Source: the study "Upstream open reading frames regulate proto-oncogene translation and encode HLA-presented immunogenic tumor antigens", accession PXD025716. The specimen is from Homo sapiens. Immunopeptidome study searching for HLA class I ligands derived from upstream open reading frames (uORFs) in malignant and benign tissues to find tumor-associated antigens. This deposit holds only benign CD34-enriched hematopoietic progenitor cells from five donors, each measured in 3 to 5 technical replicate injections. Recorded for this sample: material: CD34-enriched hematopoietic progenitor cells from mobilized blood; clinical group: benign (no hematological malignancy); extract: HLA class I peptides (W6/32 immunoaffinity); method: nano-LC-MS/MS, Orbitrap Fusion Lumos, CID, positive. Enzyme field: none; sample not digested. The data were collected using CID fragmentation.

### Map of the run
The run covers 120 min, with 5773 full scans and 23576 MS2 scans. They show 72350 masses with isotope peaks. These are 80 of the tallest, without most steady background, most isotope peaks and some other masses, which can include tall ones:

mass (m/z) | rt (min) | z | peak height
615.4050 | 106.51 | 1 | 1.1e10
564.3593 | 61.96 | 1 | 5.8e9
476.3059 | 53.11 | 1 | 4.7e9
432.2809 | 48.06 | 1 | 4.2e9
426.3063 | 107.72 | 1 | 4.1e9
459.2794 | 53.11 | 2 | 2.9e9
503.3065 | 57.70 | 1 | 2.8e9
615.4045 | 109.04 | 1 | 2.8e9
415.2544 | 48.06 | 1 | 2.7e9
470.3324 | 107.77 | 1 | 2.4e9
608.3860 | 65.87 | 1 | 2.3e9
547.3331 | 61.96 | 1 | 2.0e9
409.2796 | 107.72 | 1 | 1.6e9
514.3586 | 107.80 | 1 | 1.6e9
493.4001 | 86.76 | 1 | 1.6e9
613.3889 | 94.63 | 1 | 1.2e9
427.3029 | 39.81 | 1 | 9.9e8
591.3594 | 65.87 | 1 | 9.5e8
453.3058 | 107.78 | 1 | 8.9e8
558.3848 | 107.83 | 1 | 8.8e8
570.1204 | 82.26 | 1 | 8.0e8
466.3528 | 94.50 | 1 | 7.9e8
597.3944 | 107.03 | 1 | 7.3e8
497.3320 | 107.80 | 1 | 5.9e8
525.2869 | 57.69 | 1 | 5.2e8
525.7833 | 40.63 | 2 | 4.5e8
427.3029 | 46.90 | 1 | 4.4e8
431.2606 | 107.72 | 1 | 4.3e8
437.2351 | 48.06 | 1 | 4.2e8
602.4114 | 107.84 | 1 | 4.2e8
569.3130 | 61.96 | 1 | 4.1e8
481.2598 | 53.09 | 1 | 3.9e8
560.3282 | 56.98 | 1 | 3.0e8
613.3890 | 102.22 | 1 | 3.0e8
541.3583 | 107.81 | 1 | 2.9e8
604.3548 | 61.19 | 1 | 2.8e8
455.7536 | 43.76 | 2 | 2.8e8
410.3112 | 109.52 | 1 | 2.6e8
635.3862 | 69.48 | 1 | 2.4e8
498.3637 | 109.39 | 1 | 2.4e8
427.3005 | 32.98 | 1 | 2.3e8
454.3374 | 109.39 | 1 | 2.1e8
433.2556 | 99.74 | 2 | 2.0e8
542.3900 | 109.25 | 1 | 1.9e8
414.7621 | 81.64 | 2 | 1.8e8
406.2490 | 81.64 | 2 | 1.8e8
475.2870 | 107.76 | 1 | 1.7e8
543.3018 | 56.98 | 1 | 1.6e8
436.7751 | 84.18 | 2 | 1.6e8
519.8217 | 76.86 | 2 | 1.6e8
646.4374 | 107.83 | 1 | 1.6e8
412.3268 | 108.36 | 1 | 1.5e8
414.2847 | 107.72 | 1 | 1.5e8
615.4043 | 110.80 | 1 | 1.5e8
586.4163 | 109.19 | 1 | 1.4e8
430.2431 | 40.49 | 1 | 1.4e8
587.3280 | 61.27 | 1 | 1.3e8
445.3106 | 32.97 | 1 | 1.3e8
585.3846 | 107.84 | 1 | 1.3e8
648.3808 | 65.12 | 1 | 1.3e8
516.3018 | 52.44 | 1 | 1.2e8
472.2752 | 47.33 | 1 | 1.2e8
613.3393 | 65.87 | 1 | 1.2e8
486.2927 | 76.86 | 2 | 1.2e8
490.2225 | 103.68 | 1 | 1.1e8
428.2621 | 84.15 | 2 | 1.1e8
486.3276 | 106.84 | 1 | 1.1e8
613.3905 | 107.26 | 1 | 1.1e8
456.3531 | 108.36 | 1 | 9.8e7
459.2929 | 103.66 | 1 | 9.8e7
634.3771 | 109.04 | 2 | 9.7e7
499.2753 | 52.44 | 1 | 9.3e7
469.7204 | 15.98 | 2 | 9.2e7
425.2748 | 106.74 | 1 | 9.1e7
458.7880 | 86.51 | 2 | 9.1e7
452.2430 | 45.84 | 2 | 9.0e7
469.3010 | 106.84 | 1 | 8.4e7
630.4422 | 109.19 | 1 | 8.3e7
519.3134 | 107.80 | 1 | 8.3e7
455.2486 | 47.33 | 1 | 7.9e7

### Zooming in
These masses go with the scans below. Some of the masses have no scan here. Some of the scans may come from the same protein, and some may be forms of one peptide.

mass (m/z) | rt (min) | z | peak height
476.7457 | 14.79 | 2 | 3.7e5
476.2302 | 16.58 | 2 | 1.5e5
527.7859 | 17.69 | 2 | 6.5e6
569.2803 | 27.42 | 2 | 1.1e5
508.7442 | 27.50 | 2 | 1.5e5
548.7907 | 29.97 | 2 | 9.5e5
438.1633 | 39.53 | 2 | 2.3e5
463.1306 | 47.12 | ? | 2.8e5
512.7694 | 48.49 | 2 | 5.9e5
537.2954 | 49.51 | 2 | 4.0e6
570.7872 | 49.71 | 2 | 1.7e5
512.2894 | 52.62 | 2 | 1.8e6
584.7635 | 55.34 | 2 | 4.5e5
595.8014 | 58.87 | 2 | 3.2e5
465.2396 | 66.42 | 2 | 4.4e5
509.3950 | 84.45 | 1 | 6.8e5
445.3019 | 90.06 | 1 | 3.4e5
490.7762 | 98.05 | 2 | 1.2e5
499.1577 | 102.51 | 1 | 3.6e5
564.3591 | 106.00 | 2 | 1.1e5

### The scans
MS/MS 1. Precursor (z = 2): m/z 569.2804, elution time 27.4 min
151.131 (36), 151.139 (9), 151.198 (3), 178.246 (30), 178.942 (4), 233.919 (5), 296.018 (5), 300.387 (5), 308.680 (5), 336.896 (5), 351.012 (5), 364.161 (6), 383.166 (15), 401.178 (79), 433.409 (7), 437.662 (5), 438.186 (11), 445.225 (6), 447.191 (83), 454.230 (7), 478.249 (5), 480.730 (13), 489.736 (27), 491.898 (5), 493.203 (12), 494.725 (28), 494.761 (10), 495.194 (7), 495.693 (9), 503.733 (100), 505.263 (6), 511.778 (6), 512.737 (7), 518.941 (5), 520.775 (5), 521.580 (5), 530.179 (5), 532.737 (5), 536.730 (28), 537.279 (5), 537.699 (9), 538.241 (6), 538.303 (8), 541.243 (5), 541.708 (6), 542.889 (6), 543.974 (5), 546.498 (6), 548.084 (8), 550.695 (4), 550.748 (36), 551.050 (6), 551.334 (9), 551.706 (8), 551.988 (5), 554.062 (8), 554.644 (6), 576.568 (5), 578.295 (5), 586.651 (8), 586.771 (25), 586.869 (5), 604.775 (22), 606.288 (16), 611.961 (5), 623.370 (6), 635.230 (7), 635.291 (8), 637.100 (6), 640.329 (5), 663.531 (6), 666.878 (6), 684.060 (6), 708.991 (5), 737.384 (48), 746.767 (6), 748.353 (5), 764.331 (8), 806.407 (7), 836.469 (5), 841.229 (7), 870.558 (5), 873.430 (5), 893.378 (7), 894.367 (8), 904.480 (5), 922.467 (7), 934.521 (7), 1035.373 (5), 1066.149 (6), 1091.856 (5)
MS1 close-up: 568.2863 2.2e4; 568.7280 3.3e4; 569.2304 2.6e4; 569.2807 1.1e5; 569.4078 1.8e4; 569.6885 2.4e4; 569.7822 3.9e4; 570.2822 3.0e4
Ion assignments: y5 (640.329), y6 (737.384), b3 (401.178), b5 (635.291), b6 (764.331), b7 (893.378), b7++ (447.191), b8++ (503.733), b3-H2O (383.166), b7-H2O++ (438.186), b8-H2O++ (494.725), internal PHE (364.161), internal PHEE (493.203), internal PHEEI (606.288)
Peptide candidates:
1) ERDPHEEIL: good, 95%
From: Centrin-3 (CETN3, O15182)

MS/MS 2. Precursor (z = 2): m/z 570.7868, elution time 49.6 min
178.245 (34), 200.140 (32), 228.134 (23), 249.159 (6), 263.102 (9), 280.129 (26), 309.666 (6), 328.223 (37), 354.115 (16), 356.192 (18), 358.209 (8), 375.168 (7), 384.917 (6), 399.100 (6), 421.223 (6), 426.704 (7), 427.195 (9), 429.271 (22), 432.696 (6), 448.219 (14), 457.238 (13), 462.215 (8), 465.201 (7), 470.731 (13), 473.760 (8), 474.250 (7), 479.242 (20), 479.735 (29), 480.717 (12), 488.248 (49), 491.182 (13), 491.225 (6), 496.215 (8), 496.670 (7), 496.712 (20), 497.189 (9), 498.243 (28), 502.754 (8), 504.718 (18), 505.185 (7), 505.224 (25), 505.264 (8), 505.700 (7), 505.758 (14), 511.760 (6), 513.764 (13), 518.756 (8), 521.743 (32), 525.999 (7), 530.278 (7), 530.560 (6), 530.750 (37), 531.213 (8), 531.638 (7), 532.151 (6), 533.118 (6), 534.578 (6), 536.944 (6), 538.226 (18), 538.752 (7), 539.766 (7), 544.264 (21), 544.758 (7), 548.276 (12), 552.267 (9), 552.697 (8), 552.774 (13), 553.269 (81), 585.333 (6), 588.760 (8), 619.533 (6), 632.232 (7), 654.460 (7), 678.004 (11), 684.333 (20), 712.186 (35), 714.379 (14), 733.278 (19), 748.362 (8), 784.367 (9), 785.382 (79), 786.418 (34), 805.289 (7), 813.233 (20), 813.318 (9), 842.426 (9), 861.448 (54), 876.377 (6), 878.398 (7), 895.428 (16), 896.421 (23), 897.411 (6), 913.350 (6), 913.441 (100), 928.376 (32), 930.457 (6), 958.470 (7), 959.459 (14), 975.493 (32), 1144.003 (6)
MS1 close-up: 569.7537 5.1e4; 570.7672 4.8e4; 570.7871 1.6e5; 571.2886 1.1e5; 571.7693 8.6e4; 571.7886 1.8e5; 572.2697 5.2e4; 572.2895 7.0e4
Ion assignments: y2 (280.129), y3 (427.195), y5 (684.333), y6 (785.382), y7 (913.441), y8++ (513.764), b2 (228.134), b3 (356.192), b4 (457.238), b5 (585.333), b6 (714.379), b7 (861.448), b8 (975.493), b8++ (488.248), y2-NH3 (263.102), y4-H2O (538.226), y7-H2O (895.428), y7-NH3 (896.421), y7-H2O++ (448.219), b8-NH3 (958.470), b8-H2O++ (479.242), b8-NH3++ (479.735), a2 (200.140), internal QTK (358.209)
Peptide candidates:
1) NLQTKEFNF: firm, 99%
From: Importin subunit alpha-4 (KPNA3, O00505)

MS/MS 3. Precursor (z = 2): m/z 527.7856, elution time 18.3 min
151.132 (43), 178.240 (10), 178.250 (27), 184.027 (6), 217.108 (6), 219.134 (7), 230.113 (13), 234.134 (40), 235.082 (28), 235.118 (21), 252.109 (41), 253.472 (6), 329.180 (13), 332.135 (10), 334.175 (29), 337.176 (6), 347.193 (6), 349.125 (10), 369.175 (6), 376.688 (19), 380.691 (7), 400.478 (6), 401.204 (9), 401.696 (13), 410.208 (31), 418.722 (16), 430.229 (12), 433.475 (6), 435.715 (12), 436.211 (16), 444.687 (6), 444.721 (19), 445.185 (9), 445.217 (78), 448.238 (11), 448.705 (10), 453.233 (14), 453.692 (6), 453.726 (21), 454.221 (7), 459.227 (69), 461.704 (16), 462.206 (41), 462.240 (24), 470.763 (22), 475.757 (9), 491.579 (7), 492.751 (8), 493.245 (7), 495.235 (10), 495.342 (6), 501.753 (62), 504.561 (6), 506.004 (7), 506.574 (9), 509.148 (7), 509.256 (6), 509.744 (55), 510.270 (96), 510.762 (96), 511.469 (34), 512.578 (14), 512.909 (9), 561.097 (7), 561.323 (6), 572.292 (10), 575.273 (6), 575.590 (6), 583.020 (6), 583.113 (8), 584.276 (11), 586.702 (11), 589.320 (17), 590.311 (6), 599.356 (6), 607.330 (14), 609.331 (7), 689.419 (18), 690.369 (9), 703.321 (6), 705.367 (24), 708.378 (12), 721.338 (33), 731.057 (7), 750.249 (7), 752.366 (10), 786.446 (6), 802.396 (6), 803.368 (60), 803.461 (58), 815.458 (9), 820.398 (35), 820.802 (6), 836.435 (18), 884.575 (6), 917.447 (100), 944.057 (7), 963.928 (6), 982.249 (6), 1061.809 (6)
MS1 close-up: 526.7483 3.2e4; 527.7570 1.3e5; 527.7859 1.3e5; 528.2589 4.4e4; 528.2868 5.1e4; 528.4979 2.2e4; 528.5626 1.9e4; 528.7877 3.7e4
Ion assignments: y2 (219.134), y3 (347.193), y4 (448.238), y5 (561.323), y6 (689.419), y7 (803.461), y8++ (470.763), b2 (252.109), b5 (607.330), b6 (708.378), b7 (836.435), b7++ (418.722), b8++ (462.240), y3-H2O (329.180), y4-H2O (430.229), b2-NH3 (235.082), b3-NH3 (349.125), b5-H2O (589.320), b6-H2O (690.369), b7-NH3++ (410.208), b8-H2O++ (453.233), b8-NH3++ (453.726)
Peptide candidates:
1) NHNKITQSL: firm, 99%
From: Cytoplasmic FMR1-interacting protein 1 (CYFIP1, Q7L576)
Likely also present: HPDRSQPAF [z=2] - b2 (235.118), y3 (334.175), y6 (705.367), b6 (721.338), y7 (820.398), y8 (917.447)

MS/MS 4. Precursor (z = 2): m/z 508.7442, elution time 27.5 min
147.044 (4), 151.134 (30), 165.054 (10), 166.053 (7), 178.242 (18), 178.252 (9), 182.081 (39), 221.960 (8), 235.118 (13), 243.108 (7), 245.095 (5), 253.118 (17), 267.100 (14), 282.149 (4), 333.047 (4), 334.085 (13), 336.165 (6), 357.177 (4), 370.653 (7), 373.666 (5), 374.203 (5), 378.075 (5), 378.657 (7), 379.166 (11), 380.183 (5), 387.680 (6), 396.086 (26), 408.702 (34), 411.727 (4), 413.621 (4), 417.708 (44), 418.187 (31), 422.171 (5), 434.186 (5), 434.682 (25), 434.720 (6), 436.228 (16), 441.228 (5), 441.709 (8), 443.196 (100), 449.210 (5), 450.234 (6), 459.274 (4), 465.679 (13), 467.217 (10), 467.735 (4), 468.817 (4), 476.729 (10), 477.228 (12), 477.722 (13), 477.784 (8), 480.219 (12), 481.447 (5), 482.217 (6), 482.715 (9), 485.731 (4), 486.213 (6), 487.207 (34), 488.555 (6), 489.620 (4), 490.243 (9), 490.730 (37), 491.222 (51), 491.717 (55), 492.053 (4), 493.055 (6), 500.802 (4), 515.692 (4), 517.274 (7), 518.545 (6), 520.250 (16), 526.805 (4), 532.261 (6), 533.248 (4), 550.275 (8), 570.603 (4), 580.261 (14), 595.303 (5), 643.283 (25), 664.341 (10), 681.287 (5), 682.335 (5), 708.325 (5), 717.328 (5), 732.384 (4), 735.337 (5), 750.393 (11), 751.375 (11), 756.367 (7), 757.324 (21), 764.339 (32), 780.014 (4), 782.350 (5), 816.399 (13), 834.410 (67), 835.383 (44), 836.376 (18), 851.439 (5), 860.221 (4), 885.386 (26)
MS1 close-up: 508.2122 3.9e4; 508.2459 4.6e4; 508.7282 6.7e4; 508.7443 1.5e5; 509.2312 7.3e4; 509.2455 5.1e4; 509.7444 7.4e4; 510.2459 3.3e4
Ion assignments: y1 (166.053), y2 (267.100), y3 (380.183), y4 (467.217), y7 (751.375), b5 (550.275), b7 (750.393), b8 (851.439), y4-H2O (449.210), b4-NH3 (434.186), b5-H2O (532.261), b5-NH3 (533.248), b7-H2O (732.384), b8-NH3 (834.410), b8-NH3++ (417.708)
Peptide candidates:
1) QHQGVSLTM[Oxidation]: fair, 80%
2) HPSASYNQL: speculative, 10%
More than one sequence is compatible with the scan.
From: Vacuolar protein sorting-associated protein 26C (VPS26C, O14972), if the peptide is right

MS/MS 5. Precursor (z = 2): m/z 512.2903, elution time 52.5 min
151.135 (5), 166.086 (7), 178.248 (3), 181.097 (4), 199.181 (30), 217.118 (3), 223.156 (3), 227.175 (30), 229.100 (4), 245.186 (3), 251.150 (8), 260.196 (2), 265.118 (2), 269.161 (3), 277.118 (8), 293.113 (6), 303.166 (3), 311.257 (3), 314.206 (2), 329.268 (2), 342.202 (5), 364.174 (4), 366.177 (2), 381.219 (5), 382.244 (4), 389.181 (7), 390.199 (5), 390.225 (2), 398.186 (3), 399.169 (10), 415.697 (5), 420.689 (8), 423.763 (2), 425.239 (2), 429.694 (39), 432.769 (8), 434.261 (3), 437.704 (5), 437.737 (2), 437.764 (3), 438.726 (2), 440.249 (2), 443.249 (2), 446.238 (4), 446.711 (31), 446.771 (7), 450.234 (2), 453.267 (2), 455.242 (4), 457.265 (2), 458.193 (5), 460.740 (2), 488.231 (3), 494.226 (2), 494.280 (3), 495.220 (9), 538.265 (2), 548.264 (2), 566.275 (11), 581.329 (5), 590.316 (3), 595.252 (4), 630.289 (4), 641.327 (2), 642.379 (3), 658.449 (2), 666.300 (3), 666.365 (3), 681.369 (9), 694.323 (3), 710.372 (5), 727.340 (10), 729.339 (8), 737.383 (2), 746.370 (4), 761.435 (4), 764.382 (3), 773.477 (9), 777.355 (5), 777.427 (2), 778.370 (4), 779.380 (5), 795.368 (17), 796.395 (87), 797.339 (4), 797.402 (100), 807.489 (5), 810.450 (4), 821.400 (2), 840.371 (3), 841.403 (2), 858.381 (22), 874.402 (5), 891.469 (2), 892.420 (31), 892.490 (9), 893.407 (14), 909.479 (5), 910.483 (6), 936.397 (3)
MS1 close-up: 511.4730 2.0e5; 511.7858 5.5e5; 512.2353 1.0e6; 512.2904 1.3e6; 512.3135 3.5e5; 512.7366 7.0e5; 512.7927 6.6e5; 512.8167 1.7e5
Ion assignments: y2 (260.196), y4 (434.261), y5 (581.329), y6 (710.372), y7 (797.402), y8 (910.483), b2 (227.175), b3 (314.206), b4 (443.249), b5 (590.316), b7 (764.382), y7-H2O++ (390.199), b4-H2O (425.239), b7-H2O (746.370), b8-H2O++ (437.737), a2 (199.181), internal SSK (303.166), internal FSSK (450.234)
Peptide candidates:
1) ILSEFSSKL: firm, 99%
From: Cohesin subunit SA-2 (STAG2, Q8N3U4)
Likely also present: MPTVHYEF [z=2] - y1 (166.086), b2 (229.100), y3 (458.193), b5 (566.275), y4 (595.252), y5 (694.323), b6 (729.339), y6 (795.368), b7 (858.381), y7 (892.420)

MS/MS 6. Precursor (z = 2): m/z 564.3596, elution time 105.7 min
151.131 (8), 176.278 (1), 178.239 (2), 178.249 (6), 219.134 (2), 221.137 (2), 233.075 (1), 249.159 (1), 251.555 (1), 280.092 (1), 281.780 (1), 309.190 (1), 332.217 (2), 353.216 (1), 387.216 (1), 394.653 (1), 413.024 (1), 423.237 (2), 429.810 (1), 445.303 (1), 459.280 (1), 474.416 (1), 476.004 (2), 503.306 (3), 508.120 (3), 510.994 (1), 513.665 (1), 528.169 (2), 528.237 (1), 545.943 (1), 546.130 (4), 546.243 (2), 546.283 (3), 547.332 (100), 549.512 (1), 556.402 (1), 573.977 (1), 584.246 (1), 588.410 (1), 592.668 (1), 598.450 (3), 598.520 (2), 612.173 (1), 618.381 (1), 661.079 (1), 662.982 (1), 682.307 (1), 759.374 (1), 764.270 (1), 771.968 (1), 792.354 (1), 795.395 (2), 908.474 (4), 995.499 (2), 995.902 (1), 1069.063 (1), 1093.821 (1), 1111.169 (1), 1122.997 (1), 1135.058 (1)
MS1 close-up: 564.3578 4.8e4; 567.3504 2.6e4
Ion assignments: no assignments
Peptide candidates: unknown

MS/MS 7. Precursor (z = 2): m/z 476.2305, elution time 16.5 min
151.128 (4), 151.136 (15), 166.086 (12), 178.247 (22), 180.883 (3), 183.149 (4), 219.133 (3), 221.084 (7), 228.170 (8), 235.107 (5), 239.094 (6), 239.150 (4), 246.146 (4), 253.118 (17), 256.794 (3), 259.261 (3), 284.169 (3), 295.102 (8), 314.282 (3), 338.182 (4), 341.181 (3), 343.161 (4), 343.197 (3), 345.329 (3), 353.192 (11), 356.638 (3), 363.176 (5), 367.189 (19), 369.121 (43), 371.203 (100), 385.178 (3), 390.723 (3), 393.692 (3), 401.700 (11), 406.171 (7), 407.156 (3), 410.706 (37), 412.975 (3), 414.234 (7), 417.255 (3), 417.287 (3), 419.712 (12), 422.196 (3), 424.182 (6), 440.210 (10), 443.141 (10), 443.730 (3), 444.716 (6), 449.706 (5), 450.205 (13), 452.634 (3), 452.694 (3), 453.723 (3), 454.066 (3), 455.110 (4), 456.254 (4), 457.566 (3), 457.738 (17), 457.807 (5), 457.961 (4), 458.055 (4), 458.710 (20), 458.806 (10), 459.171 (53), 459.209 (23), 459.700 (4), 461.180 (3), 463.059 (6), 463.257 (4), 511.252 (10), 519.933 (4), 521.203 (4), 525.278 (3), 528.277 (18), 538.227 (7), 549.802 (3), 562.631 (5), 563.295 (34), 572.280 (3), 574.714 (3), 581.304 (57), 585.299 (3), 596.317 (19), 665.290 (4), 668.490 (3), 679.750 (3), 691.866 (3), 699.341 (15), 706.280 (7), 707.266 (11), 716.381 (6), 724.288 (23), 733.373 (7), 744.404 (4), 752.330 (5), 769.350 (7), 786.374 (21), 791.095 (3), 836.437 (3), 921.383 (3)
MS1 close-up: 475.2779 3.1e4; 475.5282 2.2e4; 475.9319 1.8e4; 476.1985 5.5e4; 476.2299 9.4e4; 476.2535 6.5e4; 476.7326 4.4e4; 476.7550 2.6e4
Ion assignments: y1 (166.086), y2 (253.118), y4 (424.182), y5 (538.227), y7 (724.288), b2 (228.170), b3 (343.197), b4 (414.234), b5 (528.277), b6 (585.299), b7 (699.341), b8 (786.374), b8++ (393.692), y2-H2O (235.107), y4-H2O (406.171), y4-NH3 (407.156), y5-NH3 (521.203), y7-H2O (706.280), y7-NH3 (707.266), b5-NH3 (511.252), b8-NH3 (769.350), b8-NH3++ (385.178)
Peptide candidates:
1) VKDANGNSF: firm, 99%
From: Small ribosomal subunit protein eS4, X isoform (RPS4X, P62701) (or a close relative)
Likely also present: VRDPGAHSL [z=2] - y2 (219.133), b3 (371.203), b5 (525.278), y6 (581.304), b6 (596.317), b7 (733.373)

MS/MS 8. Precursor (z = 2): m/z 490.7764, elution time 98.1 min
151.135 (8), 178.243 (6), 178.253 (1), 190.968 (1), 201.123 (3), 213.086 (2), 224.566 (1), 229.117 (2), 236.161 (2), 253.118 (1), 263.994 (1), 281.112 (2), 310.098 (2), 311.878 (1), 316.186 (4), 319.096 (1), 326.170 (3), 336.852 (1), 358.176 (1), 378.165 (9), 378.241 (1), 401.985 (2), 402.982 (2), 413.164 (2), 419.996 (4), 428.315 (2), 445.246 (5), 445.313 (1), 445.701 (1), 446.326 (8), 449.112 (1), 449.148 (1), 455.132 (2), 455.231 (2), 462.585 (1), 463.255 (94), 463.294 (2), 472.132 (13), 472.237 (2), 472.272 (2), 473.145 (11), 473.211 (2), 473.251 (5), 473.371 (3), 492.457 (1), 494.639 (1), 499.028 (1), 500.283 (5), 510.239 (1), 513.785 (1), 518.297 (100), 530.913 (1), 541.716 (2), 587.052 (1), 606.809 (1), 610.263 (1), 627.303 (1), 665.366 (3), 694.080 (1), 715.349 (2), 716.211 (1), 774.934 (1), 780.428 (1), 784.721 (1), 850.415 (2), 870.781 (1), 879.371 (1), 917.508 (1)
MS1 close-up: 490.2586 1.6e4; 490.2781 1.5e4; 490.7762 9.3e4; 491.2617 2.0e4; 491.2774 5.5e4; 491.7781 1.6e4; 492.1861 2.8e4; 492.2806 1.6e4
Ion assignments: y3 (316.186), y4 (463.255), y7 (780.428), b2 (201.123), b5 (518.297), b6 (665.366), y4-H2O (445.246), b5-H2O (500.283)
Peptide candidates:
1) SLFAVFPSL: good, 90%
From: Protein C-ets-2 (ETS2, P15036)

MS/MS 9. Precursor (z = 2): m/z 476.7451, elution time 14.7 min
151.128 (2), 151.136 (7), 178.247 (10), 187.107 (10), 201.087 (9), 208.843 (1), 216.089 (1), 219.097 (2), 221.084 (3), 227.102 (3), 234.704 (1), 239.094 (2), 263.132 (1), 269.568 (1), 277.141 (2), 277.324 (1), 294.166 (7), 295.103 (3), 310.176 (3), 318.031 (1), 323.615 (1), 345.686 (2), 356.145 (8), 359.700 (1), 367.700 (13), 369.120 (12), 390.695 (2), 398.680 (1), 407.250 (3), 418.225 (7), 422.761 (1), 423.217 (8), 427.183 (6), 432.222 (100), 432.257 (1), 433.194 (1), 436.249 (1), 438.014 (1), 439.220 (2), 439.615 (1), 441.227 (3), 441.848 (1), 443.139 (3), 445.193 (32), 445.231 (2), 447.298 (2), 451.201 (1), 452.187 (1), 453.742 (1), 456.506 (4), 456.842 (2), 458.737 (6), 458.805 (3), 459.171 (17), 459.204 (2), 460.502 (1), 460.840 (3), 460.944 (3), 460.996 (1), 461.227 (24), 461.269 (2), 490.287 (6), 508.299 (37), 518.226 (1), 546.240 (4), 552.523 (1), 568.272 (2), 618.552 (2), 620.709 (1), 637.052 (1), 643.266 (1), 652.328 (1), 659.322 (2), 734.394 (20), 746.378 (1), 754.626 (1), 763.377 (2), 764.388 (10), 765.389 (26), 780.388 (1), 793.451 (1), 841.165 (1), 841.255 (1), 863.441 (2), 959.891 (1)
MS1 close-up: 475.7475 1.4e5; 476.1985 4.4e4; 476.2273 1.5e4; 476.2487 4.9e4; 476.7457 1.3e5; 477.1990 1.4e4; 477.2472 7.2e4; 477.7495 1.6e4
Ion assignments: y2 (219.097), y4 (445.193), y5 (546.240), y6 (659.322), b2 (294.166), b3 (407.250), b4 (508.299), b6 (734.394), b6++ (367.700), b7 (863.441), b7++ (432.222), y2-H2O (201.087), y4-H2O (427.183), b2-NH3 (277.141), b4-H2O (490.287), b7-H2O++ (423.217), internal PE (227.102), internal PEE (356.145)
Peptide candidates:
1) HRITPEEA: firm, 99%
From: Small ribosomal subunit protein eS4, X isoform (RPS4X, P62701)

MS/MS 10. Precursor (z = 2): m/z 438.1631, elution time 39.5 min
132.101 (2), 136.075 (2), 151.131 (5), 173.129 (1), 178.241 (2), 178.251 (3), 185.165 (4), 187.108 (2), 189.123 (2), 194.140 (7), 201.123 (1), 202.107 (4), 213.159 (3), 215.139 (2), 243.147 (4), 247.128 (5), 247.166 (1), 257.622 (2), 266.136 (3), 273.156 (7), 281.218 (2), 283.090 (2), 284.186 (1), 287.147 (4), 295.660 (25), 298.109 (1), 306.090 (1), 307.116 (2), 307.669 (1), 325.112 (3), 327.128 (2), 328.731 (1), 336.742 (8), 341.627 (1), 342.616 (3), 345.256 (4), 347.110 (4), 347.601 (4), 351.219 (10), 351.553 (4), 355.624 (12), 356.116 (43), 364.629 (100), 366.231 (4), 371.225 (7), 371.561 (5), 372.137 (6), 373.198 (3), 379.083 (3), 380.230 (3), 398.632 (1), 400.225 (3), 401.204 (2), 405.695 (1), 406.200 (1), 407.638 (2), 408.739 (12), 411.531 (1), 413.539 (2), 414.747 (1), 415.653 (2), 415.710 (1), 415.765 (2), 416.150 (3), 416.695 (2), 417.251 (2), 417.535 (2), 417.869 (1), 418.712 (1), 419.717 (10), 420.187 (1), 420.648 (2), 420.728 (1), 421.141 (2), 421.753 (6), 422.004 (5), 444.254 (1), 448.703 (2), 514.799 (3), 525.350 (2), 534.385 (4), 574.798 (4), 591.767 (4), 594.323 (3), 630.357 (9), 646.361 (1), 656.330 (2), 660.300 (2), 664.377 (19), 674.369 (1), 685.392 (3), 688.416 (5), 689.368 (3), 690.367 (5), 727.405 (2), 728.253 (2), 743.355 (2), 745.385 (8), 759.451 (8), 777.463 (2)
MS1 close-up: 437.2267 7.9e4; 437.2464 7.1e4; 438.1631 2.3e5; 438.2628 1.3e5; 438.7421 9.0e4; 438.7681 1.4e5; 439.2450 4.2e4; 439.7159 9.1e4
Ion assignments: no assignments
Peptide candidates: no reliable match

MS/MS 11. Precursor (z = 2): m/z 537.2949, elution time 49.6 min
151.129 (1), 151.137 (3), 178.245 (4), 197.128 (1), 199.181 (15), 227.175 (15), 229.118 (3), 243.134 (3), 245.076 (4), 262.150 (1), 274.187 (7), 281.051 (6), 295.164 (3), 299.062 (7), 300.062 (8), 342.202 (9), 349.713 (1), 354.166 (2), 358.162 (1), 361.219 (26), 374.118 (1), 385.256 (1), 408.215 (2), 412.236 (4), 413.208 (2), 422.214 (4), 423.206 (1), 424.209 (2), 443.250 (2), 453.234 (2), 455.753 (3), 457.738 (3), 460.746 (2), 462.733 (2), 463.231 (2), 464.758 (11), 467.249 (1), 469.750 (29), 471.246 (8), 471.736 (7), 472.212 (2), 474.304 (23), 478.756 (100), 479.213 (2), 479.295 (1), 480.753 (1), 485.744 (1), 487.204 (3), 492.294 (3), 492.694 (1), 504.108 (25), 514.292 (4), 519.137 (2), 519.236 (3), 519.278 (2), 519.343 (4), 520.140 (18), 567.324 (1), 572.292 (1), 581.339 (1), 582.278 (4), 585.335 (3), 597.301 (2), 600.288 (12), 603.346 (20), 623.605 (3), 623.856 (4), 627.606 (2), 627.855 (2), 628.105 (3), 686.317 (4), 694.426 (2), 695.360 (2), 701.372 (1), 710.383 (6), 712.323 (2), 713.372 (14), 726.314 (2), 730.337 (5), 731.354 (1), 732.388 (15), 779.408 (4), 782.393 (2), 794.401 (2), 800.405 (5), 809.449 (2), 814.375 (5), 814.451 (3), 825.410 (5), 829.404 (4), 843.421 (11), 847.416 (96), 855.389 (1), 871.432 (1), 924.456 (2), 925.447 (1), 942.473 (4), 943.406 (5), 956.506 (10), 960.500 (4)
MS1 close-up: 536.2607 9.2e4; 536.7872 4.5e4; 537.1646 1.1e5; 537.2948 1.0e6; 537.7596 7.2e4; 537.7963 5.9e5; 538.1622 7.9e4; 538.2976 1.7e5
Ion assignments: y2 (274.187), y3 (361.219), y4 (474.304), y5 (603.346), y6 (732.388), y7 (847.416), y7++ (424.209), y8 (960.500), y8++ (480.753), b2 (227.175), b3 (342.202), b4 (471.246), b5 (600.288), b6 (713.372), b7 (800.405), b8 (956.506), b8++ (478.756), y5-H2O (585.335), y7-H2O (829.404), b4-H2O (453.234), b5-H2O (582.278), b6-H2O (695.360), b7-H2O (782.393), b8-H2O++ (469.750), a2 (199.181), a4 (443.250), a5 (572.292), internal LD (229.118), internal EI (243.134), internal DE (245.076), internal LDE (358.162), internal DEE (374.118), internal LDEE (487.204)
Peptide candidates:
1) LLDEEISRV: firm, 99%
From: KH domain-containing RNA-binding protein QKI (QKI, Q96PU8)

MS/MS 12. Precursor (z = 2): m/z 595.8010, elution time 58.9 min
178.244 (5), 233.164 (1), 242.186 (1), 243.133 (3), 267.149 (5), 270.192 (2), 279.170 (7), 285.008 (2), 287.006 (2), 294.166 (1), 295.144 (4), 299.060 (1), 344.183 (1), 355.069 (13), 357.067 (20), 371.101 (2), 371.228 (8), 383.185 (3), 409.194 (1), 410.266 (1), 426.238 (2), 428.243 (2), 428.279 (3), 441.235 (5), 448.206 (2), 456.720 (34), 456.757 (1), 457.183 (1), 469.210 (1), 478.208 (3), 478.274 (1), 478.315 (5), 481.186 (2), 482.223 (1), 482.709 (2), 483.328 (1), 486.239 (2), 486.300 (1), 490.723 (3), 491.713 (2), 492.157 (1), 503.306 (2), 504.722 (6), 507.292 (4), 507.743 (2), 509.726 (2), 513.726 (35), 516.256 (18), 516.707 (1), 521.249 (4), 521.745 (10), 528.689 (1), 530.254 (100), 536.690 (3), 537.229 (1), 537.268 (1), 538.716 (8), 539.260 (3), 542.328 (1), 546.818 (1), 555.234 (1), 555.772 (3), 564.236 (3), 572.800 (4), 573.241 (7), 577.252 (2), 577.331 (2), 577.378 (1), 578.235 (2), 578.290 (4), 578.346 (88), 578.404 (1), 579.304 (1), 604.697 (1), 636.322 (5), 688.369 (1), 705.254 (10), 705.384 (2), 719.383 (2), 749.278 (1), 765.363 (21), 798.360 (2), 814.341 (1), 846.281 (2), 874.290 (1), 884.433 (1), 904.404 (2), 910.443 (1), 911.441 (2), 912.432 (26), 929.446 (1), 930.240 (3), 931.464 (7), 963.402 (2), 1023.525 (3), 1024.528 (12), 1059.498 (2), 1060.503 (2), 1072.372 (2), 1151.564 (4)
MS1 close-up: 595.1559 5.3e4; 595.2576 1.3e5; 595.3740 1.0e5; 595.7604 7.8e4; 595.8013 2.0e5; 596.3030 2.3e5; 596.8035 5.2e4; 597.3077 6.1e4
Ion assignments: y2 (279.170), y3 (426.238), b2 (294.166), b3 (409.194), b5 (636.322), b6 (765.363), b6++ (383.185), b7 (912.432), b7++ (456.720), b8 (1059.498), b8++ (530.254), y4-H2O (537.268), b7-NH3++ (448.206), b8-H2O++ (521.249), b8-NH3++ (521.745), a7 (884.433), b8 iso1 (1060.503)
Peptide candidates:
1) HRDNLEFFL: firm, 99%
From: Fatty acid synthase (FASN, P49327)

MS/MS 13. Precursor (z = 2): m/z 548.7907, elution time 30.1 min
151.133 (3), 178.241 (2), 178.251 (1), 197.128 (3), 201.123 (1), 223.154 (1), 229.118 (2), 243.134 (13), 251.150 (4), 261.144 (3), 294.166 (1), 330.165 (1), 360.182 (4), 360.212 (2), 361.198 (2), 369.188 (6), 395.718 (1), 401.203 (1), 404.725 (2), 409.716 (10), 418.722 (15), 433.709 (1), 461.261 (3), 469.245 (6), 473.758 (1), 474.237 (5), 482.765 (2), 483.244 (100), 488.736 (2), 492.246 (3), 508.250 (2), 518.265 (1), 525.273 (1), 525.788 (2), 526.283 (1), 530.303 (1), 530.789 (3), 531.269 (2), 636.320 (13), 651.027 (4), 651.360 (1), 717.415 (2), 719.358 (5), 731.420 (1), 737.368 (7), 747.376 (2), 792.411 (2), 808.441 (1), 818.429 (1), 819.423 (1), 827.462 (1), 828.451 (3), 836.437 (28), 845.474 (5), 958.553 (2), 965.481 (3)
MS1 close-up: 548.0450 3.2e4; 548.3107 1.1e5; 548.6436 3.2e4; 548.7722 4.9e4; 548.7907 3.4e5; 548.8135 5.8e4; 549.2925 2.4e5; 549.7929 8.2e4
Ion assignments: y2 (261.144), y3 (360.212), y4 (461.261), b2 (294.166), b5 (636.320), b6 (737.368), b6++ (369.188), b7 (836.437), b7++ (418.722), b8 (965.481), b8++ (483.244), y2-H2O (243.134), b6-H2O (719.358), b6-H2O++ (360.182), b7-H2O (818.429), b7-H2O++ (409.716), b8-H2O++ (474.237), a7 (808.441), internal VT (201.123), internal EV (229.118), internal EVT (330.165)
Peptide candidates:
1) HRNEVTVEL: firm, 99%
From: Importin subunit alpha-4 (KPNA3, O00505)

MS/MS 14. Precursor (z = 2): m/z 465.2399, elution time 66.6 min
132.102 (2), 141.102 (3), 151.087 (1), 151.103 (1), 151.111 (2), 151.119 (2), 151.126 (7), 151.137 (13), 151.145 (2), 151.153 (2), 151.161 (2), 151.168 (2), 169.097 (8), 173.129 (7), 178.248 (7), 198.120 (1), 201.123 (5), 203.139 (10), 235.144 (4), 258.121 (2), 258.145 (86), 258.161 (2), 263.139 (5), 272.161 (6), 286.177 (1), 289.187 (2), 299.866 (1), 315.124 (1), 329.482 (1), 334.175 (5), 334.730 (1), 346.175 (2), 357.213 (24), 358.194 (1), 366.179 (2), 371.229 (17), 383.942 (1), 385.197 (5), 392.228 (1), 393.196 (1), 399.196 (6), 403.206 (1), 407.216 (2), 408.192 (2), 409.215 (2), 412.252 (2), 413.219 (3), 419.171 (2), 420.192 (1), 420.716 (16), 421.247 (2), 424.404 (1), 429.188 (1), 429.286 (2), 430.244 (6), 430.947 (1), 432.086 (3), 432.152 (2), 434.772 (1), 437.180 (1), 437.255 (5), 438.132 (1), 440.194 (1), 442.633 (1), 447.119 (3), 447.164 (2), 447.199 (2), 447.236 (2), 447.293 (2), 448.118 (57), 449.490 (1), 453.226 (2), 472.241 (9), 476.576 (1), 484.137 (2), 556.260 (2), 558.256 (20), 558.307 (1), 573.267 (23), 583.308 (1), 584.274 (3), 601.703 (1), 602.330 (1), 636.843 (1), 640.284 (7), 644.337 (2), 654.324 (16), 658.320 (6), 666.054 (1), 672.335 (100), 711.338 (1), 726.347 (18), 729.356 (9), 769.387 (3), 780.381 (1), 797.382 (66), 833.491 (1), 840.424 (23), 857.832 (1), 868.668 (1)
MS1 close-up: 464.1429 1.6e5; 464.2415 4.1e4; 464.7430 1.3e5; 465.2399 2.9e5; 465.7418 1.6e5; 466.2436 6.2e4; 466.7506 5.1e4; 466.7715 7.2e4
Ion assignments: y3 (258.145), y4 (357.213), y5 (472.241), y6 (658.320), y7 (729.356), b2 (201.123), b3 (272.161), b5 (573.267), b6 (672.335), b7 (769.387), b8 (840.424), b6-H2O (654.324), a2 (173.129), a6 (644.337), internal PA-CO (141.102), internal PA (169.097), internal AW (258.121)
Peptide candidates:
1) SLAWDVPAA: firm, 99%
From: Fatty acid synthase (FASN, P49327)

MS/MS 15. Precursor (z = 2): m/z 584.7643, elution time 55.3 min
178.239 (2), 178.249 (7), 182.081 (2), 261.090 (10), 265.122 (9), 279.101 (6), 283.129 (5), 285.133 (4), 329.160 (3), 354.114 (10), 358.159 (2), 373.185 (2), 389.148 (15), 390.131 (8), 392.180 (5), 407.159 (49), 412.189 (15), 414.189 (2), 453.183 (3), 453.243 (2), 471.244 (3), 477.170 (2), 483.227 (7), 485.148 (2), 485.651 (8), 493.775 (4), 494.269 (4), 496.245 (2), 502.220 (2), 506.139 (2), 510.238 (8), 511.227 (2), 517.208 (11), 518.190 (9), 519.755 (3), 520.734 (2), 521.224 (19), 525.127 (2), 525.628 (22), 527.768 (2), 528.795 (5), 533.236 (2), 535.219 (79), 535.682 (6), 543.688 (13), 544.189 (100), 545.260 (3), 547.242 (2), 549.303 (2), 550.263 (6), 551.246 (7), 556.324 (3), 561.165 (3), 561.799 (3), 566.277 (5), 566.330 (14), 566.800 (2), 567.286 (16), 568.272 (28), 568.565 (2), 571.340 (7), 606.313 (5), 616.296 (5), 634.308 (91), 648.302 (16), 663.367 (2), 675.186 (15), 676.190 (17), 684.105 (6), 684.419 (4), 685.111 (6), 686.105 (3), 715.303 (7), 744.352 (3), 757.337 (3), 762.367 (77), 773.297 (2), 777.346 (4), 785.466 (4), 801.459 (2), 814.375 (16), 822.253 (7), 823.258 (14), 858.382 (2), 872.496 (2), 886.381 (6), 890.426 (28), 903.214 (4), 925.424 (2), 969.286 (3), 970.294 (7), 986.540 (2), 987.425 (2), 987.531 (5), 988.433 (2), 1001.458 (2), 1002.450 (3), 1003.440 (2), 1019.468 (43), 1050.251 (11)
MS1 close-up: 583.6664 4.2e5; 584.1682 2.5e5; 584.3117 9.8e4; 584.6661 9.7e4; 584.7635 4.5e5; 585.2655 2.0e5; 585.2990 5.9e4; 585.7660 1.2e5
Ion assignments: y2 (279.101), y3 (407.159), y4 (535.219), y5 (648.302), y6 (777.346), b3 (392.180), b4 (521.224), b5 (634.308), b6 (762.367), b7 (890.426), b8 (1019.468), y2-H2O (261.090), y3-H2O (389.148), y3-NH3 (390.131), y4-H2O (517.208), y4-NH3 (518.190), b5-H2O (616.296), b6-H2O (744.352), b8-H2O (1001.458), b8-NH3 (1002.450), a5 (606.313), internal DEI (358.159)
Peptide candidates:
1) IYDEIQQEM: firm, 99%
From: DNA-binding protein SATB1 (SATB1, Q01826) (or a close relative)

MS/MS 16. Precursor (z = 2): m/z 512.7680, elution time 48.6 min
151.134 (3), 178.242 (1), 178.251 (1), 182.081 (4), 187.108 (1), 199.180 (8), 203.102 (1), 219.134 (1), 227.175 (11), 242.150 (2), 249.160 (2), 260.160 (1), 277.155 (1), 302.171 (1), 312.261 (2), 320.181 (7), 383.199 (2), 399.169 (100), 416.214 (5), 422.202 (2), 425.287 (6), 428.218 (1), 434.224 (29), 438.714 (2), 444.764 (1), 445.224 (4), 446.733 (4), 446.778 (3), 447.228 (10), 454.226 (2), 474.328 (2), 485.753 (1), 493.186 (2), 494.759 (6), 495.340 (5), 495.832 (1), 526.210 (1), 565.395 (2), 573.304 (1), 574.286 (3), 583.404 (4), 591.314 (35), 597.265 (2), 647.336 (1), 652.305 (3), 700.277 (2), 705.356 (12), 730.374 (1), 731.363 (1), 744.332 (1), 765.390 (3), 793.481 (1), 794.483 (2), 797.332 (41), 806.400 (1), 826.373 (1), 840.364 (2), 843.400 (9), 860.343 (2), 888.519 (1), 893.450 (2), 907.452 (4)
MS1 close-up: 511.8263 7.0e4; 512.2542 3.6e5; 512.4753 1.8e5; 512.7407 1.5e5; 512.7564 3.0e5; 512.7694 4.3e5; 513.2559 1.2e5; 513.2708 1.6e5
Ion assignments: y2 (219.134), y3 (320.181), y4 (434.224), y6 (647.336), b2 (277.155), b5 (591.314), b6 (705.356), b7 (806.400), b8 (907.452), y3-H2O (302.171), y4-H2O (416.214), y7-H2O (730.374), y7-NH3 (731.363), b5-H2O (573.304), b5-NH3 (574.286), a2 (249.160)
Peptide candidates:
1) YLTNVNTTV: firm, 99%
From: Cohesin subunit SA-2 (STAG2, Q8N3U4)

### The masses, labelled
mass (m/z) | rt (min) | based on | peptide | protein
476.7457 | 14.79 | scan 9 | HRITPEEA | RPS4X
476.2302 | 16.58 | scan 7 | VKDANGNSF | RPS4X (or a close relative)
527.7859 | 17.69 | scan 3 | NHNKITQSL | CYFIP1
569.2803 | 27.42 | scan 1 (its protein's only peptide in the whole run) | ERDPHEEIL | CETN3 (rests on one peptide)
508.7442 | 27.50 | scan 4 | QHQGVSLTM[Oxidation] (uncertain) | VPS26C, if the peptide is right
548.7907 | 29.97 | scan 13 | HRNEVTVEL | KPNA3
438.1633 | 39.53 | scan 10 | no label | -
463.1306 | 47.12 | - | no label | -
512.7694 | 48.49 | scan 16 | YLTNVNTTV | STAG2
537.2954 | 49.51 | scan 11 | LLDEEISRV | QKI
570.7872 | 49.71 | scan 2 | NLQTKEFNF | KPNA3
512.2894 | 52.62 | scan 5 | ILSEFSSKL | STAG2
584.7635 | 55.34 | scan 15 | IYDEIQQEM | SATB1 (or a close relative)
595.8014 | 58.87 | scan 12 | HRDNLEFFL | FASN
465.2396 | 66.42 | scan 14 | SLAWDVPAA | FASN
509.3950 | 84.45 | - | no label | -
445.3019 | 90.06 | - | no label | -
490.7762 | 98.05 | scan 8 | SLFAVFPSL | ETS2
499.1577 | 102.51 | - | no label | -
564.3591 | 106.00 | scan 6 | no label | -

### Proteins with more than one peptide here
- Scans 2 and 13: 2 peptides of Importin subunit alpha-4 (KPNA3, O00505). These scans cover residues 28-36 and 513-521 of its 521 residues.
- Scans 5 and 16: 2 peptides of Cohesin subunit SA-2 (STAG2, Q8N3U4). These scans cover residues 775-783 and 1002-1010 of its 1231 residues.
- Scans 7 and 9: 2 peptides of Small ribosomal subunit protein eS4, X isoform (RPS4X, P62701). These scans cover residues 112-119 and 210-218 of its 263 residues. 1 of the peptides could also come from a close relative.
- Scans 12 and 14: 2 peptides of Fatty acid synthase (FASN, P49327). These scans cover residues 789-797 and 839-847 of its 2511 residues.